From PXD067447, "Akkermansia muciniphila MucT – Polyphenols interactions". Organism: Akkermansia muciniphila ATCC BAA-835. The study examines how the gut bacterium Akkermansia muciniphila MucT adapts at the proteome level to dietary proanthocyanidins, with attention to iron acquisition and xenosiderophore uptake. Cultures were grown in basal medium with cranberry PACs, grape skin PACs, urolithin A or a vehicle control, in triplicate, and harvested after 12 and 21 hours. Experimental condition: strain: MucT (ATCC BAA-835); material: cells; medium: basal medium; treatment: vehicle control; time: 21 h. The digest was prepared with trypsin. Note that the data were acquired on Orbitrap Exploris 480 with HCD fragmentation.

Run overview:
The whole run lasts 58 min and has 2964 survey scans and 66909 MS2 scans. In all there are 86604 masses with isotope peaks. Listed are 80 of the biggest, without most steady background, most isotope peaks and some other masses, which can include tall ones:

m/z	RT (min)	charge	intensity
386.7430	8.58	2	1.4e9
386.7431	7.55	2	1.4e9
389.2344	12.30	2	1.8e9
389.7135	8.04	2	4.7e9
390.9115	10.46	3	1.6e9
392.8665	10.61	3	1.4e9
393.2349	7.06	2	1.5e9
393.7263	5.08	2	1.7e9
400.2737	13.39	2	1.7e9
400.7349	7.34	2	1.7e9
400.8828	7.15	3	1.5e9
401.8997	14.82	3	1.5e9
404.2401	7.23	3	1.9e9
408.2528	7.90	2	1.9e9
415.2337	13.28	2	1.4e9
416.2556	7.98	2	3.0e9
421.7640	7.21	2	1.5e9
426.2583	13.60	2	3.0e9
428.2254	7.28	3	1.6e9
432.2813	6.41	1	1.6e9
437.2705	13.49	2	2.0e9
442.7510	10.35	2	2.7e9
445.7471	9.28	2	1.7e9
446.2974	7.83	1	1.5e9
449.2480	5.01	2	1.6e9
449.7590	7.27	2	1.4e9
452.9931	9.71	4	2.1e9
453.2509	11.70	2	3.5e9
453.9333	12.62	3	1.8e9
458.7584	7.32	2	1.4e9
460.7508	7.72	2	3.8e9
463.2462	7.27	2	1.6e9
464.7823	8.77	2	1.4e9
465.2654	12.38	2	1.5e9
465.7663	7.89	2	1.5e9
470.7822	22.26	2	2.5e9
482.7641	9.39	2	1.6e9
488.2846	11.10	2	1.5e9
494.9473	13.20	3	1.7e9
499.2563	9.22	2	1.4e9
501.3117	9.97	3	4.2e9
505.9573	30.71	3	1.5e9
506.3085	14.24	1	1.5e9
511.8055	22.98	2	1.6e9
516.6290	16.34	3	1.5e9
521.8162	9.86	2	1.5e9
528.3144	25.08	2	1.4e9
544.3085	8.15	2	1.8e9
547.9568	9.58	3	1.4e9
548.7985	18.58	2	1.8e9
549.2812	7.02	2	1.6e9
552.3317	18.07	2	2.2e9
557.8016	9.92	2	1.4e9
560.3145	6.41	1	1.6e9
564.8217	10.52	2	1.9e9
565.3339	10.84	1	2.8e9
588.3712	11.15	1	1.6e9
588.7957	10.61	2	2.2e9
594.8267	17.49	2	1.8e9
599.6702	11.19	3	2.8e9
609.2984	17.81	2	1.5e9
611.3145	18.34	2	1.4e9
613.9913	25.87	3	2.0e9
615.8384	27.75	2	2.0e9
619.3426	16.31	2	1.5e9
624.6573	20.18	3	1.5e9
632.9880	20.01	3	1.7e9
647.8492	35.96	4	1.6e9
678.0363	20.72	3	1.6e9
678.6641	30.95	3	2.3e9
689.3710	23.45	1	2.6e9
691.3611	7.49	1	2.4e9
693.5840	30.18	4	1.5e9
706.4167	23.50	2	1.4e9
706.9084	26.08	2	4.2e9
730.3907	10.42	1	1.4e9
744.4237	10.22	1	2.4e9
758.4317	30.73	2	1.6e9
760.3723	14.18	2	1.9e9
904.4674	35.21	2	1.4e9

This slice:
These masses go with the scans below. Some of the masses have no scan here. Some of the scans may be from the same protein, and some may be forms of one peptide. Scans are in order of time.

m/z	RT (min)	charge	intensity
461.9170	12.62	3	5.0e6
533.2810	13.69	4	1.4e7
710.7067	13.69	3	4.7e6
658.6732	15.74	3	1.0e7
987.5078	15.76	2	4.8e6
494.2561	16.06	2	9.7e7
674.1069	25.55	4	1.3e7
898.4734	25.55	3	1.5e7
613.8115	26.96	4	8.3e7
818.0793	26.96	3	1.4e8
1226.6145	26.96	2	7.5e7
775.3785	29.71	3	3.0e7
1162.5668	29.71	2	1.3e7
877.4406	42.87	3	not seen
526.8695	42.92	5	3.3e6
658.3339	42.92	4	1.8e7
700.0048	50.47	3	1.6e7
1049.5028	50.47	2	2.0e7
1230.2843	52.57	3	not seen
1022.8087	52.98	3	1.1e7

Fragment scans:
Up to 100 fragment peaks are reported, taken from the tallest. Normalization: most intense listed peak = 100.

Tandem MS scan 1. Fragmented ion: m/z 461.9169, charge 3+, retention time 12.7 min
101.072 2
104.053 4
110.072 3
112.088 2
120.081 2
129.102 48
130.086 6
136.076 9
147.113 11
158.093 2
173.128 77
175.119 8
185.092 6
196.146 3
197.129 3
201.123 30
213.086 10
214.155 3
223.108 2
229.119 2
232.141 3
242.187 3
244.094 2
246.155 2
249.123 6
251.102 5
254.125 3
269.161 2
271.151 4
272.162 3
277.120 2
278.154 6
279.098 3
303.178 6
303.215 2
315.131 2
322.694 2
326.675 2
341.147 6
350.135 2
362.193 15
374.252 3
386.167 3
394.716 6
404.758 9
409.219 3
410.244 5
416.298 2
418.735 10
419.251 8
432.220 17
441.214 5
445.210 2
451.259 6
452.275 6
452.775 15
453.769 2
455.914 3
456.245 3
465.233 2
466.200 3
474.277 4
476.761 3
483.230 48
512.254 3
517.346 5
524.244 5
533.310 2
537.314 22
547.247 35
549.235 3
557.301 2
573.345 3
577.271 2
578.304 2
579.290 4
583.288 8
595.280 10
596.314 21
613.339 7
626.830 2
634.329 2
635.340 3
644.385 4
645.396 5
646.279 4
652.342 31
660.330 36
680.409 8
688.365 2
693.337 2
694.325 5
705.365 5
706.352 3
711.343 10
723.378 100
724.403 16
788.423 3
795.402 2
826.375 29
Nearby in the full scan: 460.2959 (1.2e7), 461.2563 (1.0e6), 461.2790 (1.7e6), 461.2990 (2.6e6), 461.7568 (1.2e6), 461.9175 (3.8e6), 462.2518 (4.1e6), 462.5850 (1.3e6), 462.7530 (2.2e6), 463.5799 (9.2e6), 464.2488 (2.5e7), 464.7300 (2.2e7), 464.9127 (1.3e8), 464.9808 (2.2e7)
Peptide: NRPDLKLDEAGR
Estimated confidence: very strong
Fragment assignments: [(483.230, "b4+"), (660.330, "y6+"), (547.247, "y5+"), (596.314, "b5+"), (432.220, "y4+"), (724.403, "b6+"), (419.251, "b7++"), (175.119, "y1+"), (303.178, "y3+"), (394.716, "y7++"), (451.259, "y8++"), (410.244, "b7-H2O++"), (579.290, "b5-NH3+"), (271.151, "b2+"), (456.245, "prec-NH3+++"), (455.914, "prec-H2O+++"), (254.125, "b2-NH3+"), (476.761, "b8++"), (466.200, "b4-NH3+"), (788.423, "y7+"), (232.141, "y2+"), (557.301, "y10++"), (626.830, "y11-NH3++"), (158.093, "y1-NH3+"), (578.304, "b5-H2O+"), (112.088, "immonium R-NH3")]

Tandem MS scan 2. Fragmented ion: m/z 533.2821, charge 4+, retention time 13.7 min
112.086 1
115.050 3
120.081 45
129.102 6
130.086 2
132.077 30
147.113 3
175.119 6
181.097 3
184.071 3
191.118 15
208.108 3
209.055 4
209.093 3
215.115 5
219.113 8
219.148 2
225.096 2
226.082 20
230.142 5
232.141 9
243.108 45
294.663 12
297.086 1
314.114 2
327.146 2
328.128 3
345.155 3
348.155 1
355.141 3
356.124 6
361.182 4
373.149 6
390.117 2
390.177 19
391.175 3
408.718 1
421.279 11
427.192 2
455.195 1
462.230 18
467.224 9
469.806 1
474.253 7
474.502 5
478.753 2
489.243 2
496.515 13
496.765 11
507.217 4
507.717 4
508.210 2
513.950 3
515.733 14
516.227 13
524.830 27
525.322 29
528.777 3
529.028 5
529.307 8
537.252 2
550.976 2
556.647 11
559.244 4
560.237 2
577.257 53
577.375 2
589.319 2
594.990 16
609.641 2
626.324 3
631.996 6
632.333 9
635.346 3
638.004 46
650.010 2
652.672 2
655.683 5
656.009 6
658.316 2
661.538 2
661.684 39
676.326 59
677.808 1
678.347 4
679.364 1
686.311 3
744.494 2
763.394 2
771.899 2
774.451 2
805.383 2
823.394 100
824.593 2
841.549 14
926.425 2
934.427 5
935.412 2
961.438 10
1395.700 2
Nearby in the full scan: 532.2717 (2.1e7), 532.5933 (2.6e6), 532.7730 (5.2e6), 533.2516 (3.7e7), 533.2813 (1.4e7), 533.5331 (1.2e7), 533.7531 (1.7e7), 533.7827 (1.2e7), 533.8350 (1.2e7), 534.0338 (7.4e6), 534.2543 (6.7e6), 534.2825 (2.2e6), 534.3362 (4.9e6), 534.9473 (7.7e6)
Peptide: FAEDKNRPDLKLDEAGRR
Estimated confidence: very strong
Fragment assignments: [(638.004, "y16+++"), (120.081, "immonium F"), (661.684, "y17+++"), (594.990, "y15+++"), (191.118, "a2+"), (496.515, "y17++++"), (294.663, "y5++"), (496.765, "y17++++ iso1"), (556.647, "y14+++"), (219.113, "b2+"), (529.307, "y9++"), (175.119, "y1+"), (230.142, "y4++"), (529.028, "prec-NH3++++"), (635.346, "y11++"), (528.777, "prec-H2O++++"), (513.950, "y13+++"), (771.899, "b13++"), (537.252, "b9++"), (478.753, "y16++++"), (130.086, "y3+++"), (763.394, "b13-NH3++"), (652.672, "b17+++"), (408.718, "y7++"), (348.155, "b3+"), (112.086, "immonium R-NH3")]
Probably mixed in: NQFVDTEGR/2 at m/z 533.25, with y2+ 232.141, b2+ 243.108, y3+ 361.182, b3+ 390.177, y4+ 462.230, b4+ 489.243, y5+ 577.257, y6+ 676.326, y7+ 823.394

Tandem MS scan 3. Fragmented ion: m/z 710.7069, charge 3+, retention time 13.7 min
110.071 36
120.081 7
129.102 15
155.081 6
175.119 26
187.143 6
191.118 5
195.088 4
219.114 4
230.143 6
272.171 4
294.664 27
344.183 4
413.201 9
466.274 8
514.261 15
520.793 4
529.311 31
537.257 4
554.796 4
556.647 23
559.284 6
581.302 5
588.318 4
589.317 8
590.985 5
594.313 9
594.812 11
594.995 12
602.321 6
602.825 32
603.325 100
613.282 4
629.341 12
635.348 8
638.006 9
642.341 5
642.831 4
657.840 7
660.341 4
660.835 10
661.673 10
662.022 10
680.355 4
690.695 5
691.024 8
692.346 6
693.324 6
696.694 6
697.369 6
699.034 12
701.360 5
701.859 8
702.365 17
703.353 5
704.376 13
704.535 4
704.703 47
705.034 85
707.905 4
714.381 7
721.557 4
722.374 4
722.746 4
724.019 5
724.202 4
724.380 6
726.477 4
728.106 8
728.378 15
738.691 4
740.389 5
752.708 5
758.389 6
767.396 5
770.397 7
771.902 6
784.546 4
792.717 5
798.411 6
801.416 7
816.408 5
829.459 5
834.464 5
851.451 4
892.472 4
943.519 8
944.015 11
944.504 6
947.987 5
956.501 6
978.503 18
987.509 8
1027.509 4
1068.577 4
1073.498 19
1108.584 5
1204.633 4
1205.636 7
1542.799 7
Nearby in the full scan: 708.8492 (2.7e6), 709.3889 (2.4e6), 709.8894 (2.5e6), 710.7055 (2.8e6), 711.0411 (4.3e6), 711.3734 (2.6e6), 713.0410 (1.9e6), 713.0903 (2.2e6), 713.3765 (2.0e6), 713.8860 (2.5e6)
Same neutral mass as scan 2, in a different charge state and at about the same time. The peaks in common include that scan's b9++, b13++, y1+, y4++, y5++, y9++, y11++ and y16+++.
Peptide: FAEDKNRPDLKLDEAGRR
Estimated confidence: very strong
Fragment assignments: [(705.034, "prec-NH3+++"), (704.703, "prec-H2O+++"), (529.311, "y9++"), (294.664, "y5++"), (175.119, "y1+"), (1073.498, "b9+"), (978.503, "b17++"), (638.006, "y16+++"), (635.348, "y11++"), (657.840, "b11++"), (714.381, "b12++"), (1542.799, "b13+"), (120.081, "immonium F"), (956.501, "y16++"), (230.143, "y4++"), (798.411, "y7-H2O+"), (771.902, "b13++"), (191.118, "a2+"), (703.353, "y6+"), (947.987, "y16-NH3++"), (834.464, "y14++"), (219.114, "b2+"), (520.793, "y9-NH3++"), (588.318, "y5+"), (537.257, "b9++")]

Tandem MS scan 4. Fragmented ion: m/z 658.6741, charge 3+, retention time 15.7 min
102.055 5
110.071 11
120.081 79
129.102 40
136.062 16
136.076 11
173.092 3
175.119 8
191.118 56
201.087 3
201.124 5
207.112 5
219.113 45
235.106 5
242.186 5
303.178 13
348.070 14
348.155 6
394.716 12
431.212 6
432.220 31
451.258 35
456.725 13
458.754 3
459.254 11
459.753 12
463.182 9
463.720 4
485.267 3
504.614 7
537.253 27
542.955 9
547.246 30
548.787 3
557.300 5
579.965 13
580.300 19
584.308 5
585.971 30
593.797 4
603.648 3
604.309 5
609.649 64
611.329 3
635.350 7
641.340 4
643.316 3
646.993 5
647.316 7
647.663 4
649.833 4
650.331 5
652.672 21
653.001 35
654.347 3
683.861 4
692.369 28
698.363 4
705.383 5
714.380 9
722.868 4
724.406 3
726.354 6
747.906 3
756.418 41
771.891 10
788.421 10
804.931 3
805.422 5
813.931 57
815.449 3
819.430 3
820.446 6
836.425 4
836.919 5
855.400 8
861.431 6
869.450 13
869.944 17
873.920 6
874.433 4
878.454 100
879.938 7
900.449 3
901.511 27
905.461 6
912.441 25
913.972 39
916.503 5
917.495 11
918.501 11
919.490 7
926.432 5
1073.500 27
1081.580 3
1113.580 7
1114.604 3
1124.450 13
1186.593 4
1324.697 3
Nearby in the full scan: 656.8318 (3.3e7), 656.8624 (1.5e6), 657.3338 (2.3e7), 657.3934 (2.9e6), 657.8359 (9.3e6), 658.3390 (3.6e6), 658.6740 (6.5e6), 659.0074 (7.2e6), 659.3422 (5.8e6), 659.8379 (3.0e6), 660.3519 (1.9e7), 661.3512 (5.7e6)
Against scan 3, the neutral mass is about 156.10 Da lighter. Shared peaks include that scan's b2+, b9+, b9++, b12++, b13++ and y1+. Shifted by that mass, divided by the ion's charge: scan 3's b17++ to 900.449 (b16++ here), y5+ to 432.220 (y4+ here), y6+ to 547.246 (y5+ here), y9++ to 451.258 (y8++ here), y11++ to 557.300 (y10++ here).
Peptide: FAEDKNRPDLKLDEAGR
Estimated confidence: very strong
Fragment assignments: [(878.454, "y15++"), (120.081, "immonium F"), (609.649, "y16+++"), (813.931, "y14++"), (191.118, "a2+"), (219.113, "b2+"), (756.418, "y13++"), (913.972, "y16++"), (653.001, "prec-NH3+++"), (451.258, "y8++"), (432.220, "y4+"), (547.246, "y5+"), (585.971, "y15+++"), (692.369, "y12++"), (537.253, "b9++"), (1073.500, "b9+"), (901.511, "y8+"), (652.672, "prec-H2O+++"), (869.944, "y15-NH3++"), (303.178, "y3+"), (869.450, "y15-H2O++"), (394.716, "y7++"), (788.421, "y7+"), (771.891, "b13++"), (542.955, "y14+++"), (463.182, "b4+"), (714.380, "b12++"), (175.119, "y1+"), (1113.580, "y10+"), (635.350, "y11++"), (348.155, "b3+"), (905.461, "y16-NH3++"), (431.212, "b7++"), (836.919, "b14++ iso1"), (705.383, "b12-H2O++"), (805.422, "y14-NH3++"), (242.186, "internal LK"), (557.300, "y10++"), (102.055, "immonium E"), (836.425, "b14++"), (593.797, "b10++"), (1186.593, "b10+"), (683.861, "y12-NH3++"), (900.449, "b16++"), (747.906, "y13-NH3++"), (173.092, "internal AE-CO"), (804.931, "y14-H2O++"), (201.087, "internal AE"), (548.787, "y10-NH3++")]

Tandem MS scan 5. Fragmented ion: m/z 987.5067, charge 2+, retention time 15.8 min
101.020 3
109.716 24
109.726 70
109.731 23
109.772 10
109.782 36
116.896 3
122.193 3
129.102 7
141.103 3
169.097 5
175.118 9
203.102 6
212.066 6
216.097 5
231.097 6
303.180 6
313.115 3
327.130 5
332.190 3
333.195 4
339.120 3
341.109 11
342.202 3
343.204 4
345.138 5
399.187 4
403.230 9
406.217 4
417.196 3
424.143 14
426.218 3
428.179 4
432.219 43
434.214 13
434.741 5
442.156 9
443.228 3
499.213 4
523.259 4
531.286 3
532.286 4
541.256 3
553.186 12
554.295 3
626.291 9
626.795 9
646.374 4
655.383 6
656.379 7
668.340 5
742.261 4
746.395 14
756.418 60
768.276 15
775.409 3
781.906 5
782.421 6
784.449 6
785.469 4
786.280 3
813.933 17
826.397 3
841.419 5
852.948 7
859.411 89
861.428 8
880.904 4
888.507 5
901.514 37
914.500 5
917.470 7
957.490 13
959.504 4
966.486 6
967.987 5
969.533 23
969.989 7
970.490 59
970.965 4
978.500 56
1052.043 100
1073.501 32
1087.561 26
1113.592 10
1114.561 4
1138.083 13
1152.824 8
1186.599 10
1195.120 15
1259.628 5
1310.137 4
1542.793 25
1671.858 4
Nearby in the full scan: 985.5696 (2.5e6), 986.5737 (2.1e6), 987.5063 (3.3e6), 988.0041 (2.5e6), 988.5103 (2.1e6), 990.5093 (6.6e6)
The same neutral mass as scan 4, in a different charge state and at about the same time. Shared peaks include that scan's b10+, y1+, y3+, y4+, y8+, y10+, y13++ and y14++.
Peptide: FAEDKNRPDLKLDEAGR
Estimated confidence: very strong
Fragment assignments: [(756.418, "y13++"), (978.500, "prec-H2O++"), (432.219, "y4+"), (901.514, "y8+"), (1073.501, "b9+"), (1542.793, "b13+"), (813.933, "y14++"), (1186.599, "b10+"), (1113.592, "y10+"), (175.118, "y1+"), (861.428, "b7+"), (303.180, "y3+"), (1671.858, "b14+")]

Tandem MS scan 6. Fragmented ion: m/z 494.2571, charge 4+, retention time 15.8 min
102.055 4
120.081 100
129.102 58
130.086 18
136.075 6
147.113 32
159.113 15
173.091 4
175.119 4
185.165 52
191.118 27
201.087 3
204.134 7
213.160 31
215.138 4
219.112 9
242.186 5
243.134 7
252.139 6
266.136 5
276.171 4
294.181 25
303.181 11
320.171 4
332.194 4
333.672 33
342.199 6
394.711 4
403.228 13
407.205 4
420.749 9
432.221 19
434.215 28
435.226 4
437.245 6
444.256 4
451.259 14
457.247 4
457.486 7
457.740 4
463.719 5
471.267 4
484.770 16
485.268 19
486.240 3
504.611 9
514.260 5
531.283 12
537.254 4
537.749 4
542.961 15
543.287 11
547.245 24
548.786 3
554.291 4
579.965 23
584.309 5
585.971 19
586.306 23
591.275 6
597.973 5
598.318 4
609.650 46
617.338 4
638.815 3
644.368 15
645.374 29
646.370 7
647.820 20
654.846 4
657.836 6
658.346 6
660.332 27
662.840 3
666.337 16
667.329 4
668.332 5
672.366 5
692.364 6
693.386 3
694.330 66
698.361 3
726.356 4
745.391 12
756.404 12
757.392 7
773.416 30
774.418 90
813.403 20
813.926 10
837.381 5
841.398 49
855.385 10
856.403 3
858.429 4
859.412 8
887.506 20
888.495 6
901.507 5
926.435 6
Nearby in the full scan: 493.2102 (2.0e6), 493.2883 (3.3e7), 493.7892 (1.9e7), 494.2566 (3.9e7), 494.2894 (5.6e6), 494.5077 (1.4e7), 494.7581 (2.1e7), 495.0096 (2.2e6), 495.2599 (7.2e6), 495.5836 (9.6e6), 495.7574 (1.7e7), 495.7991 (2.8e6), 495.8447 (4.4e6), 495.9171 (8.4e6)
The same neutral mass as scan 5, at another charge and at about the same time. The peaks in common include that scan's y1+, y3+, y4+, y8+, y13++ and y14++.
Peptide: FAEDKNRPDLKLDEAGR
Estimated confidence: very strong
Fragment assignments: [(120.081, "immonium F"), (609.650, "y16+++"), (191.118, "a2+"), (660.332, "y6+"), (547.245, "y5+"), (586.306, "y15+++ iso1"), (585.971, "y15+++"), (432.221, "y4+"), (542.961, "y14+++"), (451.259, "y8++"), (756.404, "y13++"), (303.181, "y3+"), (813.926, "y14++"), (219.112, "b2+"), (504.611, "y13+++"), (457.486, "y16++++"), (591.275, "b5+"), (692.364, "y12++"), (657.836, "b11++"), (901.507, "y8+"), (457.740, "y16++++ iso1"), (102.055, "immonium E"), (537.254, "b9++"), (394.711, "y7++"), (175.119, "y1+"), (548.786, "y10-NH3++")]
Probably mixed in: VLELQAQGK/2 at m/z 493.29, with y1+ 147.113, y2+ 204.134, b2+ 213.160, y3+ 332.194, b3+ 342.199, y4+ 403.228, y5+ 531.283, y6+ 644.368, y7+ 773.416

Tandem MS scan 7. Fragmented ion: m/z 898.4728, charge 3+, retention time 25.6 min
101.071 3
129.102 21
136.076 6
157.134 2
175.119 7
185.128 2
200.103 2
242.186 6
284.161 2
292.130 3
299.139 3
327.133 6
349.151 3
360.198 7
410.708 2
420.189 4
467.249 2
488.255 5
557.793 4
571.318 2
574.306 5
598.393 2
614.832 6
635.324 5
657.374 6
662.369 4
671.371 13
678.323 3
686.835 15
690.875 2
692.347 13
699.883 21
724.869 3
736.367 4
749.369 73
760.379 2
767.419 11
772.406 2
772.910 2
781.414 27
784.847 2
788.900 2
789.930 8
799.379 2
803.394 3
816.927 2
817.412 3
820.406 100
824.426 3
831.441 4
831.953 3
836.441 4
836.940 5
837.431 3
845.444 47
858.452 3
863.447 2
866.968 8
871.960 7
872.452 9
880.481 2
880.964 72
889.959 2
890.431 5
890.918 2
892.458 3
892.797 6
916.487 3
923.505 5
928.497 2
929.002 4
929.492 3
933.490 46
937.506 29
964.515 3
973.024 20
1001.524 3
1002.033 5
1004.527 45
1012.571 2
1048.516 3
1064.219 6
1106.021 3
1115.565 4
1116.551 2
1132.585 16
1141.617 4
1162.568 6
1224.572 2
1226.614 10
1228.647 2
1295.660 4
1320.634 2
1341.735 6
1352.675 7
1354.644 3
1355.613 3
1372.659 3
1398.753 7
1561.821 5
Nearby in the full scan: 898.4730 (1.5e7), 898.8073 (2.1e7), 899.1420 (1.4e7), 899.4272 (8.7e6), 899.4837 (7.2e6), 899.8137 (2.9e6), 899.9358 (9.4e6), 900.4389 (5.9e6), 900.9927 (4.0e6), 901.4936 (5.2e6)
Peptide: LKKIDREEESLGYQAIAGGFQGQR
Estimated confidence: very strong
Fragment assignments: [(820.406, "y8+"), (749.369, "y7+"), (880.964, "b15++"), (845.444, "b14++"), (933.490, "y9+"), (1004.527, "y10+"), (937.506, "b16++"), (781.414, "b13++"), (699.883, "b12++"), (973.024, "b17++"), (1132.585, "y11+"), (692.347, "y6+"), (671.371, "b11++"), (1226.614, "y22++"), (872.452, "b15-NH3++"), (1352.675, "y13+"), (871.960, "b15-H2O++"), (175.119, "y1+"), (360.198, "y3+"), (1398.753, "b12+"), (1341.735, "b11+"), (614.832, "b10++"), (136.076, "immonium Y"), (1162.568, "y21++"), (242.186, "b2+"), (892.797, "prec-NH3+++"), (1561.821, "b13+"), (836.940, "b14-H2O++ iso1"), (488.255, "y4+"), (635.324, "y5+"), (1002.033, "b18++ iso1"), (836.441, "b14-H2O++"), (420.189, "internal GYQA"), (929.002, "b16-H2O++ iso1"), (1115.565, "y11-NH3+"), (662.369, "b11-H2O++"), (1141.617, "b9+"), (1295.660, "y12+"), (101.071, "immonium Q"), (964.515, "b17-NH3++"), (1001.524, "b18++"), (349.151, "internal GYQ"), (1048.516, "y19++"), (1106.021, "y20++"), (724.869, "y14-NH3++"), (292.130, "internal YQ"), (200.103, "internal QA"), (571.318, "b9++"), (772.910, "b13-H2O++ iso1"), (185.128, "internal AI"), (1228.647, "b10+"), (772.406, "b13-H2O++"), (1012.571, "b8+"), (598.393, "b5+"), (410.708, "y8++"), (928.497, "b16-H2O++"), (690.875, "b12-H2O++"), (157.134, "internal AI-CO"), (467.249, "y9++")]

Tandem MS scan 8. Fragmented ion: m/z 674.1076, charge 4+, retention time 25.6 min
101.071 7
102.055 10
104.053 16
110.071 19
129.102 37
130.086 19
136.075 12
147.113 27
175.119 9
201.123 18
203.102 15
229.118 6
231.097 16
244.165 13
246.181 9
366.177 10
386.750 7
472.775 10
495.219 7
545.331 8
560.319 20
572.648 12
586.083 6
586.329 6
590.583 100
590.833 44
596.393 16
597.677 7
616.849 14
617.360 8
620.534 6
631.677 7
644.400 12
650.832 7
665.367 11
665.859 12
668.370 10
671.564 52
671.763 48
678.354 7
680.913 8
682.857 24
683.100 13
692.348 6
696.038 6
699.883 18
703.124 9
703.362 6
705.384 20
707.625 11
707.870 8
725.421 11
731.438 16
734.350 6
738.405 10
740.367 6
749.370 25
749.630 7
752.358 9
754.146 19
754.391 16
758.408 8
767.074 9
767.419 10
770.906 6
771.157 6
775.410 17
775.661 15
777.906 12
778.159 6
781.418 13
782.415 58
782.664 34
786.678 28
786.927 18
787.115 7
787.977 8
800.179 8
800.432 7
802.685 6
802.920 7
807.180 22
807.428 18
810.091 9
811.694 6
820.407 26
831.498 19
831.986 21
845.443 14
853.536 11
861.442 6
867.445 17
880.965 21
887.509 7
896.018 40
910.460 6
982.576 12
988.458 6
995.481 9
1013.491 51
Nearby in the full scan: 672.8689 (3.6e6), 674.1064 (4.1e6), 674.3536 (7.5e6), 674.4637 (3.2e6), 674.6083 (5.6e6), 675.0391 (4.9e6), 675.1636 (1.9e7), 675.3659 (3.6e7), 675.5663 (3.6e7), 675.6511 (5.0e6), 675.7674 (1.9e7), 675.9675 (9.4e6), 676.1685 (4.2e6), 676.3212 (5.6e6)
The same neutral mass as scan 7, at another charge and at about the same time. The peaks in common include scan 7's b12++, b13++, b14++, b15++, y1+, y6+, y7+ and y8+.
Peptide: LKKIDREEESLGYQAIAGGFQGQR
Estimated confidence: strong
Fragment assignments: [(820.407, "y8+"), (749.370, "y7+"), (880.965, "b15++"), (699.883, "b12++"), (845.443, "b14++"), (781.418, "b13++"), (136.075, "immonium Y"), (102.055, "immonium E"), (175.119, "y1+"), (101.071, "immonium Q"), (692.348, "y6+")]

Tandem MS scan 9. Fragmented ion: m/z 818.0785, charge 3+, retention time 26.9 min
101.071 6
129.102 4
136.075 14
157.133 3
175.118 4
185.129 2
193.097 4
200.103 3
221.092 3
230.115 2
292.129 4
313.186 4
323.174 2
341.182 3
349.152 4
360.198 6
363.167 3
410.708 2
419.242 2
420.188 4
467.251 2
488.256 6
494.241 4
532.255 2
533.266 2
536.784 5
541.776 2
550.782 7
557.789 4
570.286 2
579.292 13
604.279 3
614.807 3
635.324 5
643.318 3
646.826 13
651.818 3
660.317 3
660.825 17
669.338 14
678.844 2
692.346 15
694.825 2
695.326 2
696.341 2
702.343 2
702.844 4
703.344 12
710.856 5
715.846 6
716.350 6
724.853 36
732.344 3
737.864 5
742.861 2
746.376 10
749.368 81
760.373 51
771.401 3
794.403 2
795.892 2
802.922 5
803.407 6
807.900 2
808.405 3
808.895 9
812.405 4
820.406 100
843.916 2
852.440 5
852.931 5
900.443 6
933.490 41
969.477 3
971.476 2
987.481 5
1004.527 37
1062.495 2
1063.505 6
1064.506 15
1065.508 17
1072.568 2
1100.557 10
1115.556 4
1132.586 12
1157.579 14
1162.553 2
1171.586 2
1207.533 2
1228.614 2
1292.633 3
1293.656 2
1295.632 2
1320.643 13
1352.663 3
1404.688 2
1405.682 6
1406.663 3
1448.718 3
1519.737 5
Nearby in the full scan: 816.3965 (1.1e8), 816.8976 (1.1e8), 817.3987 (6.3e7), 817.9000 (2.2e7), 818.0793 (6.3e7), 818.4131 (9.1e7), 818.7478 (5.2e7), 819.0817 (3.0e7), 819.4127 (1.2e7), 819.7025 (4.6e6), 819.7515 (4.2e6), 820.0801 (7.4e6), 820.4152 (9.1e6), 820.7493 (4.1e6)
Compared with scan 7, this peptide measures about 241.18 Da lighter. Shared peaks include that scan's y7+, y8+, y8++, y9+, y9++, y10+, y11+ and y13+. Moved by the same mass, divided by the ion's charge: scan 7's b8+ to 771.401 (b6+ here), b9+ to 900.443 (b7+ here), b10+ to 987.481 (b8+ here), b10++ to 494.241 (b8++ here), b11+ to 1100.557 (b9+ here).
Peptide: KIDREEESLGYQAIAGGFQGQR
Estimated confidence: very strong
Fragment assignments: [(820.406, "y8+"), (749.368, "y7+"), (760.373, "b13++"), (933.490, "y9+"), (1004.527, "y10+"), (724.853, "b12++"), (660.825, "b11++"), (692.346, "y6+"), (136.075, "immonium Y"), (1157.579, "b10+"), (579.292, "b10++"), (1320.643, "b11+"), (1132.586, "y11+"), (1100.557, "b9+"), (550.782, "b9++"), (101.071, "immonium Q"), (716.350, "b12-H2O++ iso1"), (900.443, "b7+"), (360.198, "y3+"), (488.256, "y4+"), (715.846, "b12-H2O++"), (852.440, "b15++"), (1519.737, "b13+"), (987.481, "b8+"), (635.324, "y5+"), (1115.556, "y11-NH3+"), (349.152, "internal GYQ"), (494.241, "b8++"), (292.129, "internal YQ"), (175.118, "y1+"), (313.186, "internal QAI"), (420.188, "internal GYQA"), (812.405, "prec-NH3+++"), (193.097, "internal GY-CO"), (771.401, "b6+"), (651.818, "b11-H2O++"), (200.103, "internal QA"), (1352.663, "y13+"), (157.133, "internal AI-CO"), (808.405, "b14-NH3++"), (732.344, "y7-NH3+"), (363.167, "internal YQA"), (221.092, "internal GY"), (185.129, "internal AI"), (1072.568, "a9+"), (843.916, "b15-NH3++"), (467.251, "y9++"), (410.708, "y8++"), (541.776, "b9-H2O++"), (570.286, "b10-H2O++")]

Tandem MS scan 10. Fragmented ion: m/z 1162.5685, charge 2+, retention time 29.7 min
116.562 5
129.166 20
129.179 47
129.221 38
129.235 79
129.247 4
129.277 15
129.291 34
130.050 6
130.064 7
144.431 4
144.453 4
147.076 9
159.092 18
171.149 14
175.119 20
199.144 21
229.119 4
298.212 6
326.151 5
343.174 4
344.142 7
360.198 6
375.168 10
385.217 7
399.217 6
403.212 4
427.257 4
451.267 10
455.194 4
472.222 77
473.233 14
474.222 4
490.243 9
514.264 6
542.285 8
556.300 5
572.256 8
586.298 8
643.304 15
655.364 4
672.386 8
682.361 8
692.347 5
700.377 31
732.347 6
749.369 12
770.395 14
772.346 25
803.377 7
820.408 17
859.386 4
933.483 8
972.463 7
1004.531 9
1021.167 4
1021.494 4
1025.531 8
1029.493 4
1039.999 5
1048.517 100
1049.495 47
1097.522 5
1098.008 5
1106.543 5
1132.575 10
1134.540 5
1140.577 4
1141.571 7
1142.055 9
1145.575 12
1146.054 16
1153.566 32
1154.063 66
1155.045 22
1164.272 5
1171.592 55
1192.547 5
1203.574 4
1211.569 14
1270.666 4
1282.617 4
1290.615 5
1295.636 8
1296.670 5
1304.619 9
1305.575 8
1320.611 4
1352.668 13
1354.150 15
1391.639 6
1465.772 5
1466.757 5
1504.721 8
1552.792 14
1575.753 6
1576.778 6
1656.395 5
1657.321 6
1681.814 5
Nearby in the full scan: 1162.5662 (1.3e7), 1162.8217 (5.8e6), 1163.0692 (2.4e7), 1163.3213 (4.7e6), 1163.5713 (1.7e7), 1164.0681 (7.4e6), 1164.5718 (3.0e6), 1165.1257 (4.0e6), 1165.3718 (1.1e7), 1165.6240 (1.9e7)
Against scan 9, this peptide measures about 128.09 Da lighter. Recurring here: scan 9's y3+, y6+, y7+, y8+, y9+, y10+, y11+ and y13+. Shifted by that mass: scan 9's b6+ to 643.304 (b5+ here), b7+ to 772.346 (b6+ here), b8+ to 859.386 (b7+ here), b9+ to 972.463 (b8+ here), b10+ to 1029.493 (b9+ here).
Peptide: IDREEESLGYQAIAGGFQGQR
Estimated confidence: very strong
Fragment assignments: [(1048.517, "y19++"), (1154.063, "prec-NH3++"), (1153.566, "prec-H2O++"), (772.346, "b6+"), (175.119, "y1+"), (820.408, "y8+"), (643.304, "b5+"), (1552.792, "y15+"), (1352.668, "y13+"), (749.369, "y7+"), (1132.575, "y11+"), (1004.531, "y10+"), (1295.636, "y12+"), (933.483, "y9+"), (1504.721, "b13+"), (803.377, "y8-NH3+"), (385.217, "b3+"), (972.463, "b8+"), (1575.753, "b14+"), (514.264, "b4+"), (360.198, "y3+"), (1391.639, "b12+"), (732.347, "y7-NH3+"), (1192.547, "b10+"), (1681.814, "y16+"), (1097.522, "y20-NH3++"), (1465.772, "y14+"), (692.347, "y6+"), (1039.999, "y19-NH3++"), (1029.493, "b9+"), (229.119, "b2+"), (1320.611, "b11+"), (859.386, "b7+"), (343.174, "y3-NH3+")]

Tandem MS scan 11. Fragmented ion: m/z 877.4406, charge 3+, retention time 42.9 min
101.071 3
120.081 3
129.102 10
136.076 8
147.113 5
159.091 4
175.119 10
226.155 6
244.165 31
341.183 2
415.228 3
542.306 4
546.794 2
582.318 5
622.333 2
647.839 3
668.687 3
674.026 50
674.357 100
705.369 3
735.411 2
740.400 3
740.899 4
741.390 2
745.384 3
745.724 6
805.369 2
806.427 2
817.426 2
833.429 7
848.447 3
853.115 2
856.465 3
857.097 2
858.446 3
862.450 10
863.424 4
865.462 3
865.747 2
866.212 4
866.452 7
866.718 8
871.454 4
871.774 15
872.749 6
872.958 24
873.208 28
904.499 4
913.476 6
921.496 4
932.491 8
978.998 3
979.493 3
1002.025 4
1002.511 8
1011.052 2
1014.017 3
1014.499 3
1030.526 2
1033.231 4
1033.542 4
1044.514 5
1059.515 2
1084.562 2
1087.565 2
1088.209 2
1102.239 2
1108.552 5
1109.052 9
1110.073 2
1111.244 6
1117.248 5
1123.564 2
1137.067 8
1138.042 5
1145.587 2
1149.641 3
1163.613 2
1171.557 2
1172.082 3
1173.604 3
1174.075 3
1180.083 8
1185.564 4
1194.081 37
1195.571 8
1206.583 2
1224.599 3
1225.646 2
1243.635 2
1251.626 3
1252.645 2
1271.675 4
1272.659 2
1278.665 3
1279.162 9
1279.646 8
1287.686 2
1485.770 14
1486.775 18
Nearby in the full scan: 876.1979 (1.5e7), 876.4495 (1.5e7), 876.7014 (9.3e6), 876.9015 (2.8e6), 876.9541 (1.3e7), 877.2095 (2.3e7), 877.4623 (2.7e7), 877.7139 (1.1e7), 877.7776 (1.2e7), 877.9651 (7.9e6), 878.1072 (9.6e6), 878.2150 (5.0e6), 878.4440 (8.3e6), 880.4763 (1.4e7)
Peptide: KTFRESVLMAMIFRDMMQGNPK
Estimated confidence: very strong
Fragment assignments: [(1194.081, "b20++"), (244.165, "y2+"), (871.774, "prec-NH3+++"), (129.102, "y1-H2O+"), (1109.052, "b18++ iso1"), (1137.067, "b19++"), (226.155, "y2-H2O+"), (913.476, "b15++"), (1108.552, "b18++"), (147.113, "y1+"), (582.318, "b10++"), (1044.514, "b17++"), (871.454, "prec-H2O+++"), (1185.564, "b20-NH3++"), (979.493, "b16++ iso1"), (1251.626, "y21++"), (415.228, "y4+"), (120.081, "immonium F"), (647.839, "b11++"), (848.447, "b7+"), (101.071, "immonium Q"), (978.998, "b16++"), (1163.613, "b10+"), (546.794, "b9++"), (805.369, "y7+"), (341.183, "y3-NH3+")]
Probably mixed in: RVGGATYQVPLEVDPARSESLAMRWIVNYAR/4 at m/z 876.96, with y1+ 175.119, b6+ 542.306, y5+ 622.333, b7+ 705.369, y6+ 735.411, b8+ 833.429, y7+ 921.496, b9+ 932.491, b12+ 1271.675, b14+ 1485.770

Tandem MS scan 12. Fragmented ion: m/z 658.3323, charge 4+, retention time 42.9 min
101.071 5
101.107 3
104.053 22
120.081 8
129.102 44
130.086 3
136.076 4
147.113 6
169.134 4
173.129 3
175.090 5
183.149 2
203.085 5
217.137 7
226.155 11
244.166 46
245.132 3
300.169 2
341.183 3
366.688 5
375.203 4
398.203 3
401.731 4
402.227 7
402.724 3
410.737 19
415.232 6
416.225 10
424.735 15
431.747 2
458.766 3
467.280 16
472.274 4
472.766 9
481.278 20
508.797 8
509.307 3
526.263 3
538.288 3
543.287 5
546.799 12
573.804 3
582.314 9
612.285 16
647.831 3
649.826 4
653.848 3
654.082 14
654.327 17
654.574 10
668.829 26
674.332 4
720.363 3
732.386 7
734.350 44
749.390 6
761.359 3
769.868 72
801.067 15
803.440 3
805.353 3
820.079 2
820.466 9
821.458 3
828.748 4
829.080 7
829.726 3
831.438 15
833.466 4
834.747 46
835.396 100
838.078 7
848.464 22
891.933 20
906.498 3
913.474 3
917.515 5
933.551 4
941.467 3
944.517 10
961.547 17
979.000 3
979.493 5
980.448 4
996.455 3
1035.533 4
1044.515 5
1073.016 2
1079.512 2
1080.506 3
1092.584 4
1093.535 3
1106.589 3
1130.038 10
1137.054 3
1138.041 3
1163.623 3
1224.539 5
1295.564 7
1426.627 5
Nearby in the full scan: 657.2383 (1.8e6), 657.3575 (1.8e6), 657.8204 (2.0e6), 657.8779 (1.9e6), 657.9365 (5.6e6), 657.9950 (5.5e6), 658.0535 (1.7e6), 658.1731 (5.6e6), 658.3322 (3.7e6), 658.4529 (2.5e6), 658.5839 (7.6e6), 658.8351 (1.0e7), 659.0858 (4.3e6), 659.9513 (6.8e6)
Same neutral mass as scan 11, in a different charge state and at about the same time. Recurring here: that scan's b11++, b15++, b16++, b17++, b19++, y1+, y2+ and y4+.
Peptide: KTFRESVLMAMIFRDMMQGNPK
Estimated confidence: very strong
Fragment assignments: [(835.396, "y14++"), (769.868, "y13++"), (834.747, "y21+++"), (244.166, "y2+"), (129.102, "y1-H2O+"), (734.350, "y12++"), (668.829, "y11++"), (848.464, "b7+"), (104.053, "immonium M"), (481.278, "b8++"), (891.933, "y15++"), (654.327, "prec-NH3++++ iso1"), (961.547, "b8+"), (612.285, "y10++"), (801.067, "y20+++"), (831.438, "b7-NH3+"), (424.735, "b7++"), (654.082, "prec-NH3++++"), (546.799, "b9++"), (226.155, "y2-H2O+"), (944.517, "b8-NH3+"), (654.574, "prec-NH3++++ iso2"), (416.225, "b7-NH3++"), (582.314, "b10++"), (820.466, "a7+"), (472.766, "b8-NH3++"), (120.081, "immonium F"), (829.080, "b21+++ iso1"), (217.137, "internal LM-CO"), (147.113, "y1+"), (415.232, "y4+"), (749.390, "b6+"), (175.090, "internal MA-CO"), (979.493, "b16++ iso1"), (366.688, "b6-NH3++"), (101.071, "immonium Q"), (543.287, "y5+"), (1044.515, "b17++"), (203.085, "internal MA"), (1092.584, "b9+"), (828.748, "b21+++"), (375.203, "b6++"), (674.332, "y6+"), (933.551, "a8+"), (472.274, "b8-H2O++"), (341.183, "y3-NH3+"), (1163.623, "b10+"), (245.132, "internal LM"), (538.288, "b9-NH3++"), (1137.054, "b19++"), (573.804, "b10-NH3++"), (761.359, "y13-NH3++"), (398.203, "y4-NH3+"), (979.000, "b16++"), (101.107, "a1+"), (526.263, "y5-NH3+"), (913.474, "b15++"), (647.831, "b11++"), (941.467, "y16++"), (130.086, "y1-NH3+")]

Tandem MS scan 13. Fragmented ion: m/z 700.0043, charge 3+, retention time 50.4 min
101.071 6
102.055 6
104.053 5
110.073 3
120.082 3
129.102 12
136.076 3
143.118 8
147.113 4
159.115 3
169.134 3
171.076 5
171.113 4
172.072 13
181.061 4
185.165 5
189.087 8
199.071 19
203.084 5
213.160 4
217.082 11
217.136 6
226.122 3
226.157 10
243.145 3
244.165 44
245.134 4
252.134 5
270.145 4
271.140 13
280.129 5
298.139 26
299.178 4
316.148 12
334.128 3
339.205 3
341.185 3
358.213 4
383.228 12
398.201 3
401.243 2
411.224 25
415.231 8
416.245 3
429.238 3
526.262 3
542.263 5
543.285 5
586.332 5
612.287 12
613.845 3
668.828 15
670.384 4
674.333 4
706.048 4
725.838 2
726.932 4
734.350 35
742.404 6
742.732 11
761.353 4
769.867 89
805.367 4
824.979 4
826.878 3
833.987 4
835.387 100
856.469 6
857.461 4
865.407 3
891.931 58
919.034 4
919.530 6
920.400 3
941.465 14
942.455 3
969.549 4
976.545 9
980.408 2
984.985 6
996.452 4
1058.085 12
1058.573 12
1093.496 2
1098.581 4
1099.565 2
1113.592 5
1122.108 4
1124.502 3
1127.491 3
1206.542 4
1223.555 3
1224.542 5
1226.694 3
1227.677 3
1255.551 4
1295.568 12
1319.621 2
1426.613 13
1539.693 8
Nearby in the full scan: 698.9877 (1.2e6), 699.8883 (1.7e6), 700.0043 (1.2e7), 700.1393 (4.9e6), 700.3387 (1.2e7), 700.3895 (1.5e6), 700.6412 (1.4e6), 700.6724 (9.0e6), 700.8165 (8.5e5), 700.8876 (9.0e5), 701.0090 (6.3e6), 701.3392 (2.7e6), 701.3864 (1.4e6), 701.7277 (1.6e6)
Against scan 11, the neutral mass is about 532.31 Da lighter. The peaks in common include scan 11's y1+, y2+, y4+ and y7+.
Peptide: ESVLMAMIFRDMMQGNPK
Estimated confidence: very strong
Fragment assignments: [(835.387, "y14++"), (769.867, "y13++"), (891.931, "y15++"), (244.165, "y2+"), (734.350, "y12++"), (298.139, "b3-H2O+"), (411.224, "b4-H2O+"), (199.071, "b2-H2O+"), (668.828, "y11++"), (941.465, "y16++"), (172.072, "internal GN"), (129.102, "y1-H2O+"), (316.148, "b3+"), (612.287, "y10++"), (217.082, "b2+"), (226.157, "y2-H2O+"), (189.087, "a2+"), (415.231, "y4+"), (102.055, "a1+"), (217.136, "internal LM-CO"), (101.071, "immonium Q"), (984.985, "y17++"), (185.165, "internal VL-CO"), (104.053, "immonium M"), (543.285, "y5+"), (542.263, "b5-H2O+"), (203.084, "internal MA"), (245.134, "internal LM"), (147.113, "y1+"), (674.333, "y6+"), (213.160, "internal VL"), (358.213, "y3+"), (1206.542, "y10-NH3+"), (805.367, "y7+"), (761.353, "y13-NH3++"), (398.201, "y4-NH3+"), (826.878, "y14-NH3++"), (920.400, "y8+"), (120.082, "immonium F"), (526.262, "y5-NH3+"), (341.185, "y3-NH3+"), (334.128, "internal MAM"), (1223.555, "y10+"), (429.238, "b4+"), (725.838, "y12-NH3++"), (401.243, "a4+"), (1319.621, "y11-NH3+")]

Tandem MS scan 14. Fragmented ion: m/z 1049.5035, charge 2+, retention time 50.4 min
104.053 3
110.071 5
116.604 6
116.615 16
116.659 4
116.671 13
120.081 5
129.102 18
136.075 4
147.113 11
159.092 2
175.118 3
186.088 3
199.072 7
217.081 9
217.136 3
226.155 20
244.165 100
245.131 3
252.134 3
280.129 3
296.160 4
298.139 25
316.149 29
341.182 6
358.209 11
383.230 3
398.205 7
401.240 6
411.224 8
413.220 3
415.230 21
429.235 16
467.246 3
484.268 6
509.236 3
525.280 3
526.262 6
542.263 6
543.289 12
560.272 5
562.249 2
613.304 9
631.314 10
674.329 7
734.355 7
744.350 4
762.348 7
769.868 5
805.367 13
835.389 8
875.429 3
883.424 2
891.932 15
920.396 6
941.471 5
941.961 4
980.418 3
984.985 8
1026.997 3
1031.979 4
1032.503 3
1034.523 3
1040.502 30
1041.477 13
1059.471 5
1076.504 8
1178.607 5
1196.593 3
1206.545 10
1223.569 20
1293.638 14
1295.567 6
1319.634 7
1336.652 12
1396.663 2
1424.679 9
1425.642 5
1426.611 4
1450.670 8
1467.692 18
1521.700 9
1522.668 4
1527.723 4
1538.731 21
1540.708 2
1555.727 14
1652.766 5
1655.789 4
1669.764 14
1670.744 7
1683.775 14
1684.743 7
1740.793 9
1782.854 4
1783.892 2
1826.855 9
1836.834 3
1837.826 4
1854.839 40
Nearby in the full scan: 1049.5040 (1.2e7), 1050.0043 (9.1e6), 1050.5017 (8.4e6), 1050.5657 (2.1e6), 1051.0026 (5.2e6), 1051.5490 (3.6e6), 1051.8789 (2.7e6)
Same neutral mass as scan 13, at another charge and at about the same time. Shared peaks include scan 13's y8+, y10+, y12++, y13++, y14++, y15++, y16++ and y17++.
Peptide: ESVLMAMIFRDMMQGNPK
Estimated confidence: very strong
Fragment assignments: [(244.165, "y2+"), (1854.839, "b16+"), (1040.502, "prec-H2O++"), (316.149, "b3+"), (298.139, "b3-H2O+"), (415.230, "y4+"), (1538.731, "y13+"), (1223.569, "y10+"), (226.155, "y2-H2O+"), (129.102, "y1-H2O+"), (1467.692, "y12+"), (429.235, "b4+"), (891.932, "y15++"), (1555.727, "b13+"), (1683.775, "b14+"), (1669.764, "y14+"), (1293.638, "b11+"), (805.367, "y7+"), (543.289, "y5+"), (1336.652, "y11+"), (358.209, "y3+"), (147.113, "y1+"), (631.314, "b6+"), (1206.545, "y10-NH3+"), (613.304, "b6-H2O+"), (1521.700, "y13-NH3+"), (217.081, "b2+"), (1740.793, "b15+"), (1424.679, "b12+"), (1826.855, "a16+"), (984.985, "y17++"), (1450.670, "y12-NH3+"), (1076.504, "y9+"), (835.389, "y14++"), (411.224, "b4-H2O+"), (398.205, "y4-NH3+"), (1319.634, "y11-NH3+"), (674.329, "y6+"), (199.072, "b2-H2O+"), (734.355, "y12++"), (762.348, "b7+"), (401.240, "a4+"), (341.182, "y3-NH3+"), (542.263, "b5-H2O+"), (920.396, "y8+"), (526.262, "y5-NH3+"), (769.868, "y13++"), (941.471, "y16++"), (560.272, "b5+"), (1059.471, "y9-NH3+"), (120.081, "immonium F"), (1178.607, "b10+"), (1655.789, "a14+"), (1527.723, "a13+"), (1782.854, "y15+"), (744.350, "b7-H2O+"), (1837.826, "b16-NH3+"), (104.053, "immonium M"), (245.131, "internal LM"), (875.429, "b8+"), (217.136, "internal LM-CO"), (186.088, "internal QG"), (1836.834, "b16-H2O+"), (883.424, "y15-NH3++")]

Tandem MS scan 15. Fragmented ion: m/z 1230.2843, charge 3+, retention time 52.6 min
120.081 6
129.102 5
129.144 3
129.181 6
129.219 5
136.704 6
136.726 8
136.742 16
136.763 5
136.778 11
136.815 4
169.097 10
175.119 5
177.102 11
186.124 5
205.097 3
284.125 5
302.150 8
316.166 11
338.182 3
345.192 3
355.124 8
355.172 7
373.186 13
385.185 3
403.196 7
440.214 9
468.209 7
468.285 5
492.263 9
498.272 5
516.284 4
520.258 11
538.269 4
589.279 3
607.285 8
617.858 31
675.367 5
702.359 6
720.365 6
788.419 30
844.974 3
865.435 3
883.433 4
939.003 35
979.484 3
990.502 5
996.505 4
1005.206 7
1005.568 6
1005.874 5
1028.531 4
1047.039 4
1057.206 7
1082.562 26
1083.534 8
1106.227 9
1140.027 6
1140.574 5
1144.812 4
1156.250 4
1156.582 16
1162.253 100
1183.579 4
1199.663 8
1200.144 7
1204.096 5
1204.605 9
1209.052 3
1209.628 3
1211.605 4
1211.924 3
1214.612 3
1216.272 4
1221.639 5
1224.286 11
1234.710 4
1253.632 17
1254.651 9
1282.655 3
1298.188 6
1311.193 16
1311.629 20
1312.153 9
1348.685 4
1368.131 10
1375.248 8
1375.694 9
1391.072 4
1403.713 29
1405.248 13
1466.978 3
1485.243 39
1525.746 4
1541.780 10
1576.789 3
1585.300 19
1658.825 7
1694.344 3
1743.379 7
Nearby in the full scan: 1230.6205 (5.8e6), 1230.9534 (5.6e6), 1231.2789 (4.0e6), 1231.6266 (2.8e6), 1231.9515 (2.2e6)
Peptide: GFPAFSIYGKDVQDATDTSIPEDVAEKILRFCR
Estimated confidence: very strong
Fragment assignments: [(1162.253, "y31+++"), (1485.243, "y26++"), (939.003, "y16++"), (617.858, "y10++"), (788.419, "y13++"), (1403.713, "y25++"), (1082.562, "y19++"), (1585.300, "y28++"), (1253.632, "y22++"), (373.186, "b4+"), (177.102, "a2+"), (316.166, "internal FPA"), (1224.286, "prec-H2O+++"), (520.258, "b5+"), (1541.780, "y27++"), (169.097, "internal PA"), (492.263, "a5+"), (1204.605, "y21++ iso1"), (1254.651, "a12+"), (302.150, "b3+"), (607.285, "b6+"), (1658.825, "y29++"), (403.196, "internal PAFS"), (355.172, "b4-H2O+"), (702.359, "b7-H2O+"), (120.081, "immonium F"), (720.365, "b7+"), (1204.096, "y21++"), (468.285, "y7++"), (675.367, "y11++"), (175.119, "y1+"), (186.124, "internal GK"), (1183.579, "b11+"), (1525.746, "b14+"), (883.433, "b8+"), (1234.710, "y10+"), (516.284, "internal PAFSI"), (996.505, "y17++"), (1047.039, "y18++"), (1694.344, "y30++"), (865.435, "b8-H2O+"), (1282.655, "b12+"), (589.279, "b6-H2O+"), (1576.789, "y28-NH3++"), (345.192, "a4+"), (844.974, "y14++"), (205.097, "b2+")]

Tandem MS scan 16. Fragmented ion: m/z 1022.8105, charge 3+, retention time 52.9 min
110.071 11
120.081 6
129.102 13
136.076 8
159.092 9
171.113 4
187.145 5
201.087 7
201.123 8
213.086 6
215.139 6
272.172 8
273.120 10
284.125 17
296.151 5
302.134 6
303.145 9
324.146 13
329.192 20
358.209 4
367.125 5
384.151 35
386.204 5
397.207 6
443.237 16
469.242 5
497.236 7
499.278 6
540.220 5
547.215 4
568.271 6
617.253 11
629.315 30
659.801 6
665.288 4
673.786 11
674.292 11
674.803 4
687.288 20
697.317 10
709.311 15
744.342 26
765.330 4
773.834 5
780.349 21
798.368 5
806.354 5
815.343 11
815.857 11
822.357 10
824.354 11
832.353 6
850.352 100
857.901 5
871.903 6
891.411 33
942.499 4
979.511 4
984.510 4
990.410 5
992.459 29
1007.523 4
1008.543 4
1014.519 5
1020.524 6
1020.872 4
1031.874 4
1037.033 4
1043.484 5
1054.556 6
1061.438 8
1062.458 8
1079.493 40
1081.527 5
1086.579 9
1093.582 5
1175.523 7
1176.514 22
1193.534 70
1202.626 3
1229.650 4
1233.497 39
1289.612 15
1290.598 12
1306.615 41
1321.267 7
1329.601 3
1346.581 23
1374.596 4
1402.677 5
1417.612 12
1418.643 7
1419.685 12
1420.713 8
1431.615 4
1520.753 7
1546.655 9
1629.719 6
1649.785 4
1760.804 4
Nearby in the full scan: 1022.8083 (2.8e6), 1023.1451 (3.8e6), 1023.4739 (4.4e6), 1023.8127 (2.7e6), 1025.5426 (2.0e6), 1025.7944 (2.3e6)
Peptide: HWTDFYPNGDIAETLLNSTFDWNGPR
Estimated confidence: very strong
Fragment assignments: [(850.352, "b6+"), (1193.534, "y10+"), (1306.615, "y11+"), (1079.493, "y9+"), (1233.497, "b10+"), (384.151, "internal PNGD"), (891.411, "y7+"), (629.315, "y5+"), (992.459, "y8+"), (744.342, "y6+"), (1346.581, "b11+"), (1176.514, "y10-NH3+"), (687.288, "b5+"), (329.192, "y3+"), (284.125, "internal AET-H2O"), (443.237, "y4+"), (709.311, "b12++"), (324.146, "b2+"), (1417.612, "b12+"), (824.354, "b14++"), (617.253, "b10++"), (110.071, "immonium H"), (822.357, "a6+"), (1546.655, "b13+"), (159.092, "immonium W"), (272.172, "y2+"), (1062.458, "y9-NH3+"), (136.076, "immonium Y"), (1061.438, "b8+"), (1175.523, "y10-H2O+"), (201.087, "internal AE"), (1520.753, "y13+"), (497.236, "internal PNGDI"), (120.081, "immonium F"), (568.271, "internal PNGDIA"), (302.134, "internal AET"), (215.139, "internal TL"), (773.834, "b13++"), (296.151, "a2+"), (187.145, "internal TL-CO"), (1402.677, "y12-NH3+"), (540.220, "b4+"), (1649.785, "y14+"), (1760.804, "b15+")]

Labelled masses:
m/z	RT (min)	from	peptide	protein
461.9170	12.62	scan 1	NRPDLKLDEAGR	fucI
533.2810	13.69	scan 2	FAEDKNRPDLKLDEAGRR	fucI
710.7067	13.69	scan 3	FAEDKNRPDLKLDEAGRR	fucI
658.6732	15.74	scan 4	FAEDKNRPDLKLDEAGR	fucI
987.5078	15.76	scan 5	FAEDKNRPDLKLDEAGR	fucI
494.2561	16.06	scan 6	FAEDKNRPDLKLDEAGR	fucI
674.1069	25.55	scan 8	LKKIDREEESLGYQAIAGGFQGQR	fucI
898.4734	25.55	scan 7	LKKIDREEESLGYQAIAGGFQGQR	fucI
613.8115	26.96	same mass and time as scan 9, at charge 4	KIDREEESLGYQAIAGGFQGQR	fucI
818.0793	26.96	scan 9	KIDREEESLGYQAIAGGFQGQR	fucI
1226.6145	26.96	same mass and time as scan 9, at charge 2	KIDREEESLGYQAIAGGFQGQR	fucI
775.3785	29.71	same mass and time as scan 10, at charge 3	IDREEESLGYQAIAGGFQGQR	fucI
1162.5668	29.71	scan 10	IDREEESLGYQAIAGGFQGQR	fucI
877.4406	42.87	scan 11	KTFRESVLMAMIFRDMMQGNPK	fucI
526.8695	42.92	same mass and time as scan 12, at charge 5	KTFRESVLMAMIFRDMMQGNPK	fucI
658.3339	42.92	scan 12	KTFRESVLMAMIFRDMMQGNPK	fucI
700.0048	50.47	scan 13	ESVLMAMIFRDMMQGNPK	fucI
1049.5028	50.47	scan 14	ESVLMAMIFRDMMQGNPK	fucI
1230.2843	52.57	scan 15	GFPAFSIYGKDVQDATDTSIPEDVAEKILRFCR	fucI
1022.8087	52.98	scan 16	HWTDFYPNGDIAETLLNSTFDWNGPR	fucI

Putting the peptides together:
- Scans 1, 2, 3, 4, 5, 6, 7, 8, 9, 10, 11, 12, 13, 14, 15 and 16: 10 peptides of L-fucose isomerase (fucI, B2UN39). These scans cover residues 131-163 and 239-328 of its 592 residues.